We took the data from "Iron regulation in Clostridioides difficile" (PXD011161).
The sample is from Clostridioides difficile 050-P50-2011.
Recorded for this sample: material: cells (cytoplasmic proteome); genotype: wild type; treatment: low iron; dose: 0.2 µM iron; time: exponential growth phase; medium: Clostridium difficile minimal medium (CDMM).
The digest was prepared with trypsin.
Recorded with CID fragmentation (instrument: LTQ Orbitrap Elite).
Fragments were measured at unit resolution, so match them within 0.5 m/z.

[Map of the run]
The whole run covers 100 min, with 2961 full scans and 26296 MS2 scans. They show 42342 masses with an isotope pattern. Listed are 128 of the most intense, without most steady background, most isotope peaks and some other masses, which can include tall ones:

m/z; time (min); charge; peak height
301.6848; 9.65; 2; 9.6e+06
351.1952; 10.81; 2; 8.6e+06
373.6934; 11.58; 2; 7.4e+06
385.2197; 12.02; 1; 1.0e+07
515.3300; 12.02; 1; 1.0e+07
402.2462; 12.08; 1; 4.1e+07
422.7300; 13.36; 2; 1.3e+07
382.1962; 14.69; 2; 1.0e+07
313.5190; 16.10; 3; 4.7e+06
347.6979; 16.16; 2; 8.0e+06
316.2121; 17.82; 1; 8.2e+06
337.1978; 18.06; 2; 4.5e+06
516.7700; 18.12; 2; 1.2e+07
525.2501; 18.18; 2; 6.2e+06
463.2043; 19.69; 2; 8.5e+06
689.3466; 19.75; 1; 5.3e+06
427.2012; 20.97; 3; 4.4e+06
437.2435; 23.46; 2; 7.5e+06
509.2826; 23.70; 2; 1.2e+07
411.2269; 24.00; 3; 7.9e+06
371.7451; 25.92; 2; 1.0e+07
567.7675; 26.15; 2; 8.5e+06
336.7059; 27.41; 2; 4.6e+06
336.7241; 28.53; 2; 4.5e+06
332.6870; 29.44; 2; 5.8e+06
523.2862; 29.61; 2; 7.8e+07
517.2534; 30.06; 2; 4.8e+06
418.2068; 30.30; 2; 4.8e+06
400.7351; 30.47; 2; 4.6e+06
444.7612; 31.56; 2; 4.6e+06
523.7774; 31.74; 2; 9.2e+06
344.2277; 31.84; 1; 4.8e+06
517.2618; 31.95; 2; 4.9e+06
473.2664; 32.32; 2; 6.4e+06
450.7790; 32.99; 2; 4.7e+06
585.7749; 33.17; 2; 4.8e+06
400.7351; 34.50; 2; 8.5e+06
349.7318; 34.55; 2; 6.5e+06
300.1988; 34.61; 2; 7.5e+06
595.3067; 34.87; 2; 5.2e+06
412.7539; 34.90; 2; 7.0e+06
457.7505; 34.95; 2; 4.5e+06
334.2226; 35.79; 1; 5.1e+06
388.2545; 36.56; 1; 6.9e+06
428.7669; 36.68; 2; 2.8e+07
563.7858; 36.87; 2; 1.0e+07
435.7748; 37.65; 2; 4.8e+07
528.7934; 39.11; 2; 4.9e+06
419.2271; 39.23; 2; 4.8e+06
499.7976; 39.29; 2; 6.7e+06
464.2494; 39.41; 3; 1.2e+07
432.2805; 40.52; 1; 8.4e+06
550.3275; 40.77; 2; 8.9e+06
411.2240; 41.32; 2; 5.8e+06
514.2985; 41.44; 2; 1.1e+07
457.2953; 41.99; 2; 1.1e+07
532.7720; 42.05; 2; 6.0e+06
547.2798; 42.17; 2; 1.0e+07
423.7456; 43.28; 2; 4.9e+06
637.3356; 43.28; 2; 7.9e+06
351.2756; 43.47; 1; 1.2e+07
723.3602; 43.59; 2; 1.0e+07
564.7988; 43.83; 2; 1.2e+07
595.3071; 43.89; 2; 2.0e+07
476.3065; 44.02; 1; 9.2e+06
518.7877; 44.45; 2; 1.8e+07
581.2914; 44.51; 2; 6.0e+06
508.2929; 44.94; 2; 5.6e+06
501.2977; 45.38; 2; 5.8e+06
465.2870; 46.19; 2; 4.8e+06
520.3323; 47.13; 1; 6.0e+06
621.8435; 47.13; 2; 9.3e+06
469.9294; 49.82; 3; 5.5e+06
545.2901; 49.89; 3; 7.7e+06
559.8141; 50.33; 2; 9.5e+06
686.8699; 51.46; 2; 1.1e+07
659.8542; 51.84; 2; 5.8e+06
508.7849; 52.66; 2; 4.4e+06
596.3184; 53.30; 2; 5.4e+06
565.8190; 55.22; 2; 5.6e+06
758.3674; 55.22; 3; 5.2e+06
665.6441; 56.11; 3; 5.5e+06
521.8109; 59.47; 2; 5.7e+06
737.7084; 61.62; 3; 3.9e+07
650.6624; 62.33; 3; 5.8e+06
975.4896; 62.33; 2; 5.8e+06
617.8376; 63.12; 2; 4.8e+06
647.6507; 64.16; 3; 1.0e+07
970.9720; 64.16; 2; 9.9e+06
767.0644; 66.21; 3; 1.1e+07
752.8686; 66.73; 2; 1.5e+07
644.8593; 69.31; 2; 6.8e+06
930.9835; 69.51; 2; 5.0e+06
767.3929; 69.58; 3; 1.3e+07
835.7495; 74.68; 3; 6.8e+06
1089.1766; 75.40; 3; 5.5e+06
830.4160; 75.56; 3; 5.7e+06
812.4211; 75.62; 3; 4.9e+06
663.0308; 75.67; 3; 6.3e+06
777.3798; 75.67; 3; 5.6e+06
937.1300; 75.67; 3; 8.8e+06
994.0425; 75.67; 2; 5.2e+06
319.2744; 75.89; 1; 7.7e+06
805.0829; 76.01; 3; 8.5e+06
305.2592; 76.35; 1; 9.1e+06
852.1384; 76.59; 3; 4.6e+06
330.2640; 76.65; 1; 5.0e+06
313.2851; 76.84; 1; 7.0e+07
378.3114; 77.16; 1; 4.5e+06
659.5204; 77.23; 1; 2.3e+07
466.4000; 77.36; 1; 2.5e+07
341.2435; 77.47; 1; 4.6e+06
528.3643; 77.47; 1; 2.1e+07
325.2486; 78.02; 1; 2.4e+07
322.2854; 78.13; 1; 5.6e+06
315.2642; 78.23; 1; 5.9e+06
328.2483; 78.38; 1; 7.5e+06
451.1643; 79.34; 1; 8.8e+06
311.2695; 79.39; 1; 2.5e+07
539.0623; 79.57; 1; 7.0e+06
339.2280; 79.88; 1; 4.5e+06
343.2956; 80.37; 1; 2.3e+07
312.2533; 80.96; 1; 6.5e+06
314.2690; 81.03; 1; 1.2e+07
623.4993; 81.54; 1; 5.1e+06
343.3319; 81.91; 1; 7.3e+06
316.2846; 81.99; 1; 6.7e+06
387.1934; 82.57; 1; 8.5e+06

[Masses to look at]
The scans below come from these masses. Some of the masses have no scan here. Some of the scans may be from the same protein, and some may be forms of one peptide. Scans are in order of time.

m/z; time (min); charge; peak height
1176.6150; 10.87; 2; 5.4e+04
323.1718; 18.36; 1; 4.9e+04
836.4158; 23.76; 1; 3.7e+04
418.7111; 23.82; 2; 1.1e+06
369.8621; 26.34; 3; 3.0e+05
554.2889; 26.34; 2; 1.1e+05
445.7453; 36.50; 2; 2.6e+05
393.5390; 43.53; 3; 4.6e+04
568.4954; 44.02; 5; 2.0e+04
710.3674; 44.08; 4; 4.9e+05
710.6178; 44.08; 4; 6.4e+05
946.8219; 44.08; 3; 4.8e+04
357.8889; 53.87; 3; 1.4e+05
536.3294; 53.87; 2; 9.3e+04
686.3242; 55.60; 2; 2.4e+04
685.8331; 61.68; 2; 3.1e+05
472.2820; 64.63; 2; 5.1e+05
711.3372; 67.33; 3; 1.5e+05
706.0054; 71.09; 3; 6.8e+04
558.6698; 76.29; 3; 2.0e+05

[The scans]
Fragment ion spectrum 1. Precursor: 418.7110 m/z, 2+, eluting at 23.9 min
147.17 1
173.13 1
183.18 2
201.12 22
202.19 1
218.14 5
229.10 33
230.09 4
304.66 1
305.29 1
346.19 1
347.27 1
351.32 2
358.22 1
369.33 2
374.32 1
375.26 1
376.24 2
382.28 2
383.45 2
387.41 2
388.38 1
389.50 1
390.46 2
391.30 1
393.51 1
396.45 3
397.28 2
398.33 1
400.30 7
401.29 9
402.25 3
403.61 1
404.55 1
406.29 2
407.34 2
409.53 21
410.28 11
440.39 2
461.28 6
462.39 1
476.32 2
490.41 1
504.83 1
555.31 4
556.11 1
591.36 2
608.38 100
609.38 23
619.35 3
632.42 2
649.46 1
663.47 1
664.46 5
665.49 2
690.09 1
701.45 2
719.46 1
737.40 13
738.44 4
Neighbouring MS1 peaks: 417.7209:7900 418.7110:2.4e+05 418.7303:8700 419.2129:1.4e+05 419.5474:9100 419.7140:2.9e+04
Leading candidate: VEFNEAK (99%)
Source protein: Sporulation protein (CD630_27170, Q183F0)
Fragment annotation: 608.38 -> y5+, 229.10 -> b2+, 609.38 -> y5+ iso1, 201.12 -> a2+ or y2-NH3+, 409.53 -> parent-H2O++, 737.40 -> y6+, 461.28 -> y4+, 218.14 -> y2+, 738.44 -> y6+ iso1, 619.35 -> b5+, 376.24 -> b3+, 369.33 -> y6++, 462.39 -> y4+ iso1

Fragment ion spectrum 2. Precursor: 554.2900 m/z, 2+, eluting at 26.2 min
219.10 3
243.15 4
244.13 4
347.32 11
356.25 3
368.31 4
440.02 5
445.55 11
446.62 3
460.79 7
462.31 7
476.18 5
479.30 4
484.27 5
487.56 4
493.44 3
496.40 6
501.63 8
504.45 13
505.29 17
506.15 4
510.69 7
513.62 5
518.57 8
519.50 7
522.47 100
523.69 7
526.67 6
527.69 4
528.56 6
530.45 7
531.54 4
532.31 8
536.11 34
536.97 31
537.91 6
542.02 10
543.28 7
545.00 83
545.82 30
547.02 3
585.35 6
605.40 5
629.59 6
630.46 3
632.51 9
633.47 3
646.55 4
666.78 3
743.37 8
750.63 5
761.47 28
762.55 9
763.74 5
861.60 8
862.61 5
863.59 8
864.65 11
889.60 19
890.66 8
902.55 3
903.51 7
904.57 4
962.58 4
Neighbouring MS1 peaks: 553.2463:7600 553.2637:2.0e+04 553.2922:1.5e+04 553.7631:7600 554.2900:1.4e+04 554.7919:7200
Leading candidate: AM[Oxidation]KEGLDSLK (95%)
Source protein: Sporulation protein (CD630_27170, Q183F0)
Fragment annotation: 545.00 -> parent-H2O++, 761.47 -> y7+ or b7+, 889.60 -> y8+, 505.29 -> a5+, 347.32 -> b3+ or y3+, 445.55 -> y8++, 632.51 -> y6+, 890.66 -> y8+ iso1, 462.31 -> y4+, 646.55 -> b6+, 633.47 -> y6+ iso1, 219.10 -> b2+

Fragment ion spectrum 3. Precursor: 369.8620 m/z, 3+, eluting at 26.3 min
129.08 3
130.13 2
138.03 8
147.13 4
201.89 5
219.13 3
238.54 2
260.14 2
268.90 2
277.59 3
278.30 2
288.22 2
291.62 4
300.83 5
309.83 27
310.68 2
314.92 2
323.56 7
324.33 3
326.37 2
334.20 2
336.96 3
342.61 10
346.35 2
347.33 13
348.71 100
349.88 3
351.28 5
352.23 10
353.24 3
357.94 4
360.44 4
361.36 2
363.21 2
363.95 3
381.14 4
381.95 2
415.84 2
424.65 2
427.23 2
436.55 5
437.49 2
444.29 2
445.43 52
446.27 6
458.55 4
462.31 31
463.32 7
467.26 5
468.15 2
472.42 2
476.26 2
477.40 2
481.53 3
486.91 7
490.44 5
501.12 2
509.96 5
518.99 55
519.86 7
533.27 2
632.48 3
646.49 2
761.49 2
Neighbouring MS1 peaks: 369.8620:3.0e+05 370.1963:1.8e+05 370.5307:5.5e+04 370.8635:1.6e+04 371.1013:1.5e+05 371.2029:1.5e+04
The same neutral mass as scan 2, at another charge and at about the same time. Recurring here: scan 2's b2+, y4+, y6+ and y8++.
Leading candidate: AM[Oxidation]KEGLDSLK (99%)
Source protein: Sporulation protein (CD630_27170, Q183F0)
Fragment annotation: 518.99 -> y9++, 445.43 -> y8++, 462.31 -> y4+, 347.33 -> y3+ or b3+, 463.32 -> y4+ iso1, 147.13 -> y1+, 632.48 -> y6+, 219.13 -> b2+, 288.22 -> y5++, 260.14 -> y2+

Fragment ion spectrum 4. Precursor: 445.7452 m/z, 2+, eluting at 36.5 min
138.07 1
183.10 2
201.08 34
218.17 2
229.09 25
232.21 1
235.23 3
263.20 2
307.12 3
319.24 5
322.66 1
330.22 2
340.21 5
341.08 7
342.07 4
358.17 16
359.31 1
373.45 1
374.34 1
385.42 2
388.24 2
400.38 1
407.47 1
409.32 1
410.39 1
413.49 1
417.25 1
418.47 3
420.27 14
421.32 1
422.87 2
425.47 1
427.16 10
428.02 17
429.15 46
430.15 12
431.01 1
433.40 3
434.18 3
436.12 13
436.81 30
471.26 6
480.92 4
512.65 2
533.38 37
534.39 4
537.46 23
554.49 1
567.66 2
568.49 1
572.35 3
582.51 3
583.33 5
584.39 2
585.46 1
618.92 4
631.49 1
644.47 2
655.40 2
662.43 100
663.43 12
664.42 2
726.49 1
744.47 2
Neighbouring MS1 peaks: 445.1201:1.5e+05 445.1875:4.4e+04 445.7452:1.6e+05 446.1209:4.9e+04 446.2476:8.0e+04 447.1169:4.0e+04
Leading candidate: DLELTTAK (99%)
Source protein: Sporulation protein (CD630_27170, Q183F0)
Fragment annotation: 662.43 -> y6+, 533.38 -> y5+, 201.08 -> a2+, 436.81 -> parent-H2O++, 229.09 -> b2+, 358.17 -> b3+, 420.27 -> y4+, 663.43 -> y6+ iso1, 471.26 -> b4+, 319.24 -> y3+, 340.21 -> b3-H2O+, 534.39 -> y5+ iso1, 572.35 -> b5+, 388.24 -> y7++, 644.47 -> y6-H2O+, 421.32 -> y4+ iso1, 359.31 -> b3+ iso1

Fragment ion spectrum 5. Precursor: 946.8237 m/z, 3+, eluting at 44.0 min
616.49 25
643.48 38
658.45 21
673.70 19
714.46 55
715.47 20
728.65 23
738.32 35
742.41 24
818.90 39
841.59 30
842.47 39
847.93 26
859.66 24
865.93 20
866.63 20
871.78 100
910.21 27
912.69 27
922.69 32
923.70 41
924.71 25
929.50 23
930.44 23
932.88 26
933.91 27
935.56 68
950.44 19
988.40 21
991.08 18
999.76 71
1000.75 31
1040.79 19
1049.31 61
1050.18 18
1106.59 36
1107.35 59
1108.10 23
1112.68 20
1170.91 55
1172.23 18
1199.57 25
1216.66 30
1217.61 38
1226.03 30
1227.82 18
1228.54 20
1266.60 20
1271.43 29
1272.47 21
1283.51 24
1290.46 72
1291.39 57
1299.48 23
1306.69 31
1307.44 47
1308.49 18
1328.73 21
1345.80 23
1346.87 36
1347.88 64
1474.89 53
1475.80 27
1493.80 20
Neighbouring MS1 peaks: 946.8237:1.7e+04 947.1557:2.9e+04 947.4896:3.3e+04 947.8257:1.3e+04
Leading candidate: ILASNKDVVPNNVEENNEQDKVEIK (99%)
Source protein: Sporulation protein (CD630_27170, Q183F0)
Fragment annotation: 871.78 -> y23+++, 1290.46 -> b23++, 999.76 -> y17++, 1049.31 -> y18++, 1170.91 -> y20++, 1474.89 -> y12+, 818.90 -> y21+++, 1106.59 -> y19++, 1346.87 -> b24++, 738.32 -> y12++ or y19+++, 1306.69 -> y23++, 841.59 -> b8+, 1226.03 -> b22++, 1216.66 -> y10+, 1271.43 -> y22++, 1475.80 -> y12+ iso1, 847.93 -> y22+++, 1199.57 -> y10-NH3+, 616.49 -> y5+, 742.41 -> b7+, 859.66 -> y7+, 1345.80 -> y11+, 1328.73 -> y11-NH3+, 988.40 -> y8+, 1493.80 -> b14+, 950.44 -> y16++, 1227.82 -> y21++

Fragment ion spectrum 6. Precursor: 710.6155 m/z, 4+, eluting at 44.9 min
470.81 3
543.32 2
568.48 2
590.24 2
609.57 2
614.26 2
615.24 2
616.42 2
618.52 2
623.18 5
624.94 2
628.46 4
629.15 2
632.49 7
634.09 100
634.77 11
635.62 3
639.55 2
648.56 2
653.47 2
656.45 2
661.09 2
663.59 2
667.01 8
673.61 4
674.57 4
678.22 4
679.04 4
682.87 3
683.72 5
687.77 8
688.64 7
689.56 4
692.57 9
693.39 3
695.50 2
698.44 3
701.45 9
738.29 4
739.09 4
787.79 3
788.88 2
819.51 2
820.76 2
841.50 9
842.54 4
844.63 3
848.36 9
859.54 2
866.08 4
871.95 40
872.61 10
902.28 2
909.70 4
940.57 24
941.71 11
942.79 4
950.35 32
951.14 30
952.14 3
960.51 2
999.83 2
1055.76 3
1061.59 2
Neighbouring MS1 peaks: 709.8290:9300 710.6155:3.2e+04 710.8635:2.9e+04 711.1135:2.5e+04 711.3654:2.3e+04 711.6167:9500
Leading candidate: ILASNKDVVPNNVEEN[Deamidated]NEQDKVEIK (45%); alternatively ILASNKDVVPNNVEENN[Deamidated]EQDKVEIK (40%)
Source protein: Sporulation protein (CD630_27170, Q183F0), if the peptide is right
Fragment annotation, taking the likeliest candidate: 871.95 -> y23+++, 950.35 -> y16++, 940.57 -> b9+, 941.71 -> b9+ iso1, 841.50 -> b8+, 848.36 -> y22+++, 616.42 -> y5+, 859.54 -> y7+

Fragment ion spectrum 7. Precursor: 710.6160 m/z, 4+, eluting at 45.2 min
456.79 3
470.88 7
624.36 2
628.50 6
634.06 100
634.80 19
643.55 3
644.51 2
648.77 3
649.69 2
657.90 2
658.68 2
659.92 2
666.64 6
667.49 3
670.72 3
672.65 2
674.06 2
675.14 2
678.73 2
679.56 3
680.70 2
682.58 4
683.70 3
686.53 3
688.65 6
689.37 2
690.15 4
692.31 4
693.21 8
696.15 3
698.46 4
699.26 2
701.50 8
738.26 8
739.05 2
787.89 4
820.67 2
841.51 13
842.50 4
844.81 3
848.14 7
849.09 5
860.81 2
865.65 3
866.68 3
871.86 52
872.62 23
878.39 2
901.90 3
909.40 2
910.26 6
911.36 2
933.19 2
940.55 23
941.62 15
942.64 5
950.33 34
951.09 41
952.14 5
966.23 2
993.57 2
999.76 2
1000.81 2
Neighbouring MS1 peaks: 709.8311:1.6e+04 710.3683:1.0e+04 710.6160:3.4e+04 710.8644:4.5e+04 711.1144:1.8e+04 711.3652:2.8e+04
Leading candidate: ILASNKDVVPNNVEEN[Deamidated]NEQDKVEIK (35%); alternatively ILASNKDVVPNNVEENN[Deamidated]EQDKVEIK (30%); alternatively ILASNKDVVPNNVEENNEQ[Deamidated]DKVEIK (15%); alternatively ILASNKDVVPNN[Deamidated]VEENNEQDKVEIK (5%)
Source protein: Sporulation protein (CD630_27170, Q183F0)
Fragment annotation, taking the likeliest candidate: 871.86 -> y23+++, 950.33 -> y16++, 940.55 -> b9+, 941.62 -> b9+ iso1, 841.51 -> b8+, 738.26 -> y12++ or b14-H2O++

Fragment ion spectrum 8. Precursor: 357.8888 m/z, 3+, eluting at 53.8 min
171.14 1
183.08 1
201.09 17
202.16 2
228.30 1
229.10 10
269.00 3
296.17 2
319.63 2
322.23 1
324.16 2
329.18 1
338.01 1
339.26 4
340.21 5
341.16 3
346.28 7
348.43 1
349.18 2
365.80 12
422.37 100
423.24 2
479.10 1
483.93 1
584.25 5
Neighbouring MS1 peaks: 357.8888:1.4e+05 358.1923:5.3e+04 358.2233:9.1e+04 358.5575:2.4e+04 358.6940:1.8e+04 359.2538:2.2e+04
Leading candidate: DLLNISLRK (90%)
Source protein: Sporulation protein (CD630_27170, Q183F0)
Fragment annotation: 422.37 -> y7++, 201.09 -> a2+, 365.80 -> y6++, 229.10 -> b2+, 324.16 -> b3-H2O+

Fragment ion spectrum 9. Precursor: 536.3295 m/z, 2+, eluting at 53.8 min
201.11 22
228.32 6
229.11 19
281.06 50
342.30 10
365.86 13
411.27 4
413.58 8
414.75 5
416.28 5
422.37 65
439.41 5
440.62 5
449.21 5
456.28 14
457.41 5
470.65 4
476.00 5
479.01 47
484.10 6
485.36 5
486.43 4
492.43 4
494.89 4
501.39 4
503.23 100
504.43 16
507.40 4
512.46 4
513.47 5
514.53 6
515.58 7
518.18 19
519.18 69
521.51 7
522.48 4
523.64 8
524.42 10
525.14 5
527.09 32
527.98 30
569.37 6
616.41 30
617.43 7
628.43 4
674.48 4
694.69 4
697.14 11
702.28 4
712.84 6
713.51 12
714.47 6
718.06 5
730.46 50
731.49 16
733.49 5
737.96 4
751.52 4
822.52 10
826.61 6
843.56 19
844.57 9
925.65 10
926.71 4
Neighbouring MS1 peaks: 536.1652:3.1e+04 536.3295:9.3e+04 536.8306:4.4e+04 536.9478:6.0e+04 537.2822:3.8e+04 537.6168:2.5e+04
Same neutral mass as scan 8, at another charge and at about the same time. The peaks in common include scan 8's b2+, y6++ and y7++.
Leading candidate: DLLNISLRK (99%)
Source protein: Sporulation protein (CD630_27170, Q183F0)
Fragment annotation: 503.23 -> y4+, 422.37 -> y7++, 730.46 -> y6+, 479.01 -> y8++, 527.09 -> parent-H2O++, 616.41 -> y5+, 201.11 -> a2+, 229.11 -> b2+, 843.56 -> y7+, 731.49 -> y6+ iso1, 456.28 -> b4+, 365.86 -> y6++, 713.51 -> y6-NH3+, 925.65 -> b8+, 342.30 -> b3+, 844.57 -> y7+ iso1, 617.43 -> y5+ iso1, 569.37 -> b5+, 826.61 -> y7-NH3+, 714.47 -> y6-NH3+ iso1, 485.36 -> y4-H2O+, 457.41 -> b4+ iso1, 416.28 -> y3+, 751.52 -> b7-H2O+, 926.71 -> b8+ iso1

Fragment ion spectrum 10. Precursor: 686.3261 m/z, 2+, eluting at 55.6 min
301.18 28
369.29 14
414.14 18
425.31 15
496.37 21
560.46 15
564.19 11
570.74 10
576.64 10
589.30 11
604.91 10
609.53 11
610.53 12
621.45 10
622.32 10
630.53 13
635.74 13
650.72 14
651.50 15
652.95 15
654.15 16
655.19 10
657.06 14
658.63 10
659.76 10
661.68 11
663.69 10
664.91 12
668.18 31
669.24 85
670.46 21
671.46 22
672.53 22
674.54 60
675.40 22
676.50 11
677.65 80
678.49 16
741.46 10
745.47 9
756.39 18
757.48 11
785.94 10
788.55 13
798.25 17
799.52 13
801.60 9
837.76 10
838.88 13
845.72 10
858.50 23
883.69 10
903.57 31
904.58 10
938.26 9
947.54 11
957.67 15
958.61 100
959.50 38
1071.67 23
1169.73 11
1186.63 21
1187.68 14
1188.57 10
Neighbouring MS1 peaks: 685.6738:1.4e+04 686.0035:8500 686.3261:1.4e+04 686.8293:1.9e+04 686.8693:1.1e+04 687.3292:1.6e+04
Leading candidate: ANDLN[Deamidated]SFLAYDK (95%)
Source protein: Sporulation protein (CD630_27170, Q183F0)
Fragment annotation: 958.61 -> y8+, 677.65 -> parent-H2O++, 959.50 -> y8+ iso1, 301.18 -> b3+, 1071.67 -> y9+, 858.50 -> b8-H2O+, 496.37 -> y4+, 1186.63 -> y10+, 756.39 -> y6+, 414.14 -> b4+, 425.31 -> y3+, 1187.68 -> y10+ iso1, 947.54 -> b9+, 609.53 -> y5+, 757.48 -> y6+ iso1, 745.47 -> b7-H2O+

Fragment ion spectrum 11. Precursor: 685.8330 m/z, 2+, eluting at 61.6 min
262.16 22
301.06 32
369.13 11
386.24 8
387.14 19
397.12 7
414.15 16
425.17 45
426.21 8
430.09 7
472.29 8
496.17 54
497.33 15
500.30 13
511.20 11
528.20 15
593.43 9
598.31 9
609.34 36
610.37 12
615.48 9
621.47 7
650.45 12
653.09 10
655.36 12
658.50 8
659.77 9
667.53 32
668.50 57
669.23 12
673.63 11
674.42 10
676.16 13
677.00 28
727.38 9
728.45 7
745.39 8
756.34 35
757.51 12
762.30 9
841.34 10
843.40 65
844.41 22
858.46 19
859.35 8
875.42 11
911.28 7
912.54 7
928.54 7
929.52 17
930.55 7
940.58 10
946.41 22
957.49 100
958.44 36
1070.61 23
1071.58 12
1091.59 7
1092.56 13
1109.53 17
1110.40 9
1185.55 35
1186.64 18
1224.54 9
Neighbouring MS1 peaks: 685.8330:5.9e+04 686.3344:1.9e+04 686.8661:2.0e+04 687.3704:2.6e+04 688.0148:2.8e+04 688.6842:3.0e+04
Against scan 10, the neutral mass is about 0.99 Da lighter. The peaks in common include that scan's b3+, b4+, y3+, y4+, y5+ and y6+.
Leading candidate: ANDLNSFLAYDK (99%)
Source protein: Sporulation protein (CD630_27170, Q183F0)
Fragment annotation: 957.49 -> y8+, 843.40 -> y7+, 496.17 -> y4+, 425.17 -> y3+, 609.34 -> y5+, 958.44 -> y8+ iso1, 1185.55 -> y10+, 756.34 -> y6+, 301.06 -> b3+, 677.00 -> parent-H2O++, 1070.61 -> y9+, 262.16 -> y2+, 946.41 -> b9+, 844.41 -> y7+ iso1, 858.46 -> b8-NH3+, 1186.64 -> y10+ iso1, 1109.53 -> b10+, 414.15 -> b4+, 528.20 -> b5+, 497.33 -> y4+ iso1, 500.30 -> a5+, 1092.56 -> b10-NH3+, 757.51 -> y6+ iso1, 1071.58 -> y9+ iso1, 650.45 -> y11++, 610.37 -> y5+ iso1, 511.20 -> b5-NH3+, 875.42 -> b8+, 762.30 -> b7+, 1224.54 -> b11+, 593.43 -> y10++, 1110.40 -> b10+ iso1, 386.24 -> a4+, 426.21 -> y3+ iso1, 859.35 -> b8-NH3+ iso1, 397.12 -> b4-NH3+, 1091.59 -> b10-H2O+, 928.54 -> b9-H2O+

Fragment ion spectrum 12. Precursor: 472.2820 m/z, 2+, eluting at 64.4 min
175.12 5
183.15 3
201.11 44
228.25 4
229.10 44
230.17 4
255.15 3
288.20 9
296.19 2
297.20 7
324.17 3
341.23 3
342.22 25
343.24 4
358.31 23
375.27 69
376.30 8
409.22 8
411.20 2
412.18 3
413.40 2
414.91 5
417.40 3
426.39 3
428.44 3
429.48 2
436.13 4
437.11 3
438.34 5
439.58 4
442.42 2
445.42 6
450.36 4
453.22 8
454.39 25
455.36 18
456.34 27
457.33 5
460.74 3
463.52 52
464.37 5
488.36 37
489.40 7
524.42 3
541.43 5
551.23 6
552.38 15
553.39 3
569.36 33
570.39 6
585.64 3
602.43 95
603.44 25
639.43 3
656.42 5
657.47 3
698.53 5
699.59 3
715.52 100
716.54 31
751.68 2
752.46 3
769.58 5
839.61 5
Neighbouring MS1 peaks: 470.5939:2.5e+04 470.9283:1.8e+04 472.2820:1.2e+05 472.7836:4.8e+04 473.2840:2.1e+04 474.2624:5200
Against scan 9, this peptide measures about 128.10 Da lighter. Shared peaks include scan 9's b2+, b3+, b4+ and b5+. Moved by the same mass: scan 9's y3+ to 288.20 (y2+ here), y4+ to 375.27 (y3+ here), y5+ to 488.36 (y4+ here), y6+ to 602.43 (y5+ here), y7+ to 715.52 (y6+ here).
Leading candidate: DLLNISLR (99%)
Source protein: Sporulation protein (CD630_27170, Q183F0)
Fragment annotation: 715.52 -> y6+, 602.43 -> y5+, 375.27 -> y3+, 463.52 -> parent-H2O++, 201.11 -> a2+, 229.10 -> b2+, 488.36 -> y4+, 569.36 -> b5+, 716.54 -> y6+ iso1, 456.34 -> b4+, 342.22 -> b3+, 603.44 -> y5+ iso1, 358.31 -> y6++ or y3-NH3+, 552.38 -> b5-NH3+, 288.20 -> y2+, 376.30 -> y3+ iso1, 489.40 -> y4+ iso1, 570.39 -> b5+ iso1, 457.33 -> b4+ iso1, 698.53 -> y6-NH3+, 438.34 -> b4-H2O+, 656.42 -> b6+, 175.12 -> y1+, 769.58 -> b7+, 324.17 -> b3-H2O+, 553.39 -> b5-NH3+ iso1, 752.46 -> b7-NH3+, 639.43 -> b6-NH3+, 699.59 -> y6-NH3+ iso1

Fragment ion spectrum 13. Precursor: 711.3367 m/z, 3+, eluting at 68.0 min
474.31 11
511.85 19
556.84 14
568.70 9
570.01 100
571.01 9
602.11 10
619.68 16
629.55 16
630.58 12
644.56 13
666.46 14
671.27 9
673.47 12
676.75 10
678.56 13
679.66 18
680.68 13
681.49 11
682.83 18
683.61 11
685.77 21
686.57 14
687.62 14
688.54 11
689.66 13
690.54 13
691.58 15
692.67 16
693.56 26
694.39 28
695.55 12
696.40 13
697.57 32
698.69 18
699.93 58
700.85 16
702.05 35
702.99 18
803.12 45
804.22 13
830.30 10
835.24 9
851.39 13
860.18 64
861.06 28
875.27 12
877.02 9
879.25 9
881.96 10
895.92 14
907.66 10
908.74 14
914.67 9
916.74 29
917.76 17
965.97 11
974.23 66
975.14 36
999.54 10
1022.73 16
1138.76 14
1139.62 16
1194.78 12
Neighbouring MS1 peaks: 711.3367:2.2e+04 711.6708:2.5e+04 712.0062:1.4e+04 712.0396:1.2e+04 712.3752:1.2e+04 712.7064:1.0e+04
Leading candidate: ANDLNSFLAYDKM[Oxidation]ELSER (99%)
Source protein: Sporulation protein (CD630_27170, Q183F0)
Fragment annotation: 974.23 -> y16++, 860.18 -> y14++, 803.12 -> y13++, 916.74 -> y15++, 685.77 -> y11++, 629.55 -> y10++, 676.75 -> b12++ or y11-H2O++

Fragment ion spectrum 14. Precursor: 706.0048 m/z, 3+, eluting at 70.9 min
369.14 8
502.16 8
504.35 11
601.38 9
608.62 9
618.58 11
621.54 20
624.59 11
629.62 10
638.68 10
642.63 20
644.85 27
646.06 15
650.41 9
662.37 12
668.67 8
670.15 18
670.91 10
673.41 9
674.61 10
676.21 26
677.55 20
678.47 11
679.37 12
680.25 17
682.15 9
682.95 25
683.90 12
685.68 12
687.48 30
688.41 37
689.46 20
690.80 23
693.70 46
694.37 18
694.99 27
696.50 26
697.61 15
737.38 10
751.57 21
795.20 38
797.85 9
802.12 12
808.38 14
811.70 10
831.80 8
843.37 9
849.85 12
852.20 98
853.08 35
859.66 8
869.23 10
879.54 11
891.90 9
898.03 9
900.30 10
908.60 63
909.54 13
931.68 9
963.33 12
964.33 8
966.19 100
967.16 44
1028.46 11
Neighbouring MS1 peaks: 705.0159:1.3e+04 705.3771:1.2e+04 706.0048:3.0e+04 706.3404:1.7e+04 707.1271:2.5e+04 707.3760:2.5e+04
Relative to scan 13, this peptide measures about 16.00 Da lighter. Moved by the same mass, divided by the ion's charge: scan 13's y10++ to 621.54, y13++ to 795.20, y14++ to 852.20, y15++ to 908.60, y16++ to 966.19.
Leading candidate: ANDLNSFLAYDKMELSER (90%)
Source protein: Sporulation protein (CD630_27170, Q183F0)
Fragment annotation: 966.19 -> y16++, 852.20 -> y14++, 908.60 -> y15++, 795.20 -> y13++, 751.57 -> y12++, 621.54 -> y10++, 504.35 -> y4+

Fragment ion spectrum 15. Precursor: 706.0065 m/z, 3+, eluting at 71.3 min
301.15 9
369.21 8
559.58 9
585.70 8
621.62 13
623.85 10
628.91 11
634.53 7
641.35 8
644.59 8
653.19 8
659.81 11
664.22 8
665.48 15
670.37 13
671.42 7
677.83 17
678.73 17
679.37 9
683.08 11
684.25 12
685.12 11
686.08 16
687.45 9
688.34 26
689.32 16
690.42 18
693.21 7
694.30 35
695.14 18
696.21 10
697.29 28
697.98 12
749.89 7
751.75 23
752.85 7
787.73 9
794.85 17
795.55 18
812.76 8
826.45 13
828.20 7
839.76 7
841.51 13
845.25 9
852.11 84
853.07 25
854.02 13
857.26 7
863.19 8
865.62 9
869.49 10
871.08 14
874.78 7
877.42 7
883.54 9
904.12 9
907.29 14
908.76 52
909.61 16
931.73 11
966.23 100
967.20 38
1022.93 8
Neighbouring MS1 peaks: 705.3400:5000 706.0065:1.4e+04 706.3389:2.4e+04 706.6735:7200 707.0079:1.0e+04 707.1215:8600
The same precursor as scan 14 and at about the same time. Shared peaks include scan 14's y10++, y12++, y13++, y14++, y15++ and y16++.
Leading candidate: ANDLNSFLAYDKMELSER (99%)
Source protein: Sporulation protein (CD630_27170, Q183F0)
Fragment annotation: 966.23 -> y16++, 852.11 -> y14++, 908.76 -> y15++, 751.75 -> y12++, 677.83 -> y11++, 794.85 -> y13++, 907.29 -> b16++, 621.62 -> y10++, 301.15 -> b3+, 1022.93 -> y17++, 644.59 -> y16+++, 585.70 -> y9++

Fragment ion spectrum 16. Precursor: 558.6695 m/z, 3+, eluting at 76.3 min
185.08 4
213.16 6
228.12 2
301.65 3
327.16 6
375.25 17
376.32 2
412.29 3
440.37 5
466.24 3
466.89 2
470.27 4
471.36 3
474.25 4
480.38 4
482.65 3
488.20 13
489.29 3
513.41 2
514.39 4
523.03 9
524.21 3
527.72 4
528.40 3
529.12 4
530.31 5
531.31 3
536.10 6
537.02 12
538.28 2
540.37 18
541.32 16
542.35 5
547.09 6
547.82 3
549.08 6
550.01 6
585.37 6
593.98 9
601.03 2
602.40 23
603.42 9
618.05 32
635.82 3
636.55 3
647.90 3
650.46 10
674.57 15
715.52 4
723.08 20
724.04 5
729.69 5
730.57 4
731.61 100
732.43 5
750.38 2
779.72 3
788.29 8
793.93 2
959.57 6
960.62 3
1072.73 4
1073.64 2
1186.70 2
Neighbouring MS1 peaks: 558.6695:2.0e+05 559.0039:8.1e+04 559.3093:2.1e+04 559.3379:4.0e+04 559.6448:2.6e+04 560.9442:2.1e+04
Relative to scan 12, this peptide measures about 730.44 Da heavier. Recurring here: that scan's y3+, y5+ and y6+. Moved by the same mass: that scan's b2+ to 959.57 (b8+ here), b3+ to 1072.73 (b9+ here), b4+ to 1186.70 (b10+ here).
Leading candidate: VLNLYKDLLNISLR (99%)
Source protein: Sporulation protein (CD630_27170, Q183F0)
Fragment annotation: 731.61 -> y12++, 618.05 -> y10++, 602.40 -> y5+, 375.25 -> y3+, 674.57 -> y11++, 488.20 -> y4+ or y12+++, 537.02 -> b9++, 650.46 -> b11++, 593.98 -> b10++, 959.57 -> b8+, 327.16 -> b3+, 213.16 -> b2+, 440.37 -> b4+, 1072.73 -> b9+, 185.08 -> a2+, 470.27 -> y4-H2O+, 715.52 -> y6+, 480.38 -> b8++, 960.62 -> b8+ iso1, 1186.70 -> b10+, 376.32 -> y3+ iso1, 1073.64 -> b9+ iso1

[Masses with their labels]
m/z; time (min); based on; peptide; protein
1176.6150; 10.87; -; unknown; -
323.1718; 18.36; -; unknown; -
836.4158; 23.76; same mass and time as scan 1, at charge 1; VEFNEAK; Sporulation protein (Q183F0)
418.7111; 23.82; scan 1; VEFNEAK; Sporulation protein (Q183F0)
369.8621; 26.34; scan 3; AM[Oxidation]KEGLDSLK; Sporulation protein (Q183F0)
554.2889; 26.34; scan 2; AM[Oxidation]KEGLDSLK; Sporulation protein (Q183F0)
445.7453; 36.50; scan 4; DLELTTAK; Sporulation protein (Q183F0)
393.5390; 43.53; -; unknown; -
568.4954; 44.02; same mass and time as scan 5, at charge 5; ILASNKDVVPNNVEENNEQDKVEIK; Sporulation protein (Q183F0)
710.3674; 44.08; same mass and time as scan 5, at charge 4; ILASNKDVVPNNVEENNEQDKVEIK; Sporulation protein (Q183F0)
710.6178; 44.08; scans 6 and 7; ILASNKDVVPNNVEEN[Deamidated]NEQDKVEIK (only a guess); Sporulation protein (Q183F0), if the peptide is right
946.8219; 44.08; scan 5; ILASNKDVVPNNVEENNEQDKVEIK; Sporulation protein (Q183F0)
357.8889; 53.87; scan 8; DLLNISLRK; Sporulation protein (Q183F0)
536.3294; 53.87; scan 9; DLLNISLRK; Sporulation protein (Q183F0)
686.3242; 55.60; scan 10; ANDLN[Deamidated]SFLAYDK; Sporulation protein (Q183F0)
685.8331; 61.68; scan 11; ANDLNSFLAYDK; Sporulation protein (Q183F0)
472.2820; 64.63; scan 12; DLLNISLR; Sporulation protein (Q183F0)
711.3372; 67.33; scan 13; ANDLNSFLAYDKM[Oxidation]ELSER; Sporulation protein (Q183F0)
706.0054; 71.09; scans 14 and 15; ANDLNSFLAYDKMELSER; Sporulation protein (Q183F0)
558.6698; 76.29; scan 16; VLNLYKDLLNISLR; Sporulation protein (Q183F0)

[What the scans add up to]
- Scans 1, 2, 3, 4, 5, 7, 8, 9, 10, 11, 12, 13, 14, 15 and 16: 9 peptides of Sporulation protein (CD630_27170, Q183F0). These scans cover residues 43-49, 90-97, 105-132, 142-156 and 190-214 of its 847 residues. Scan 6 may belong here too.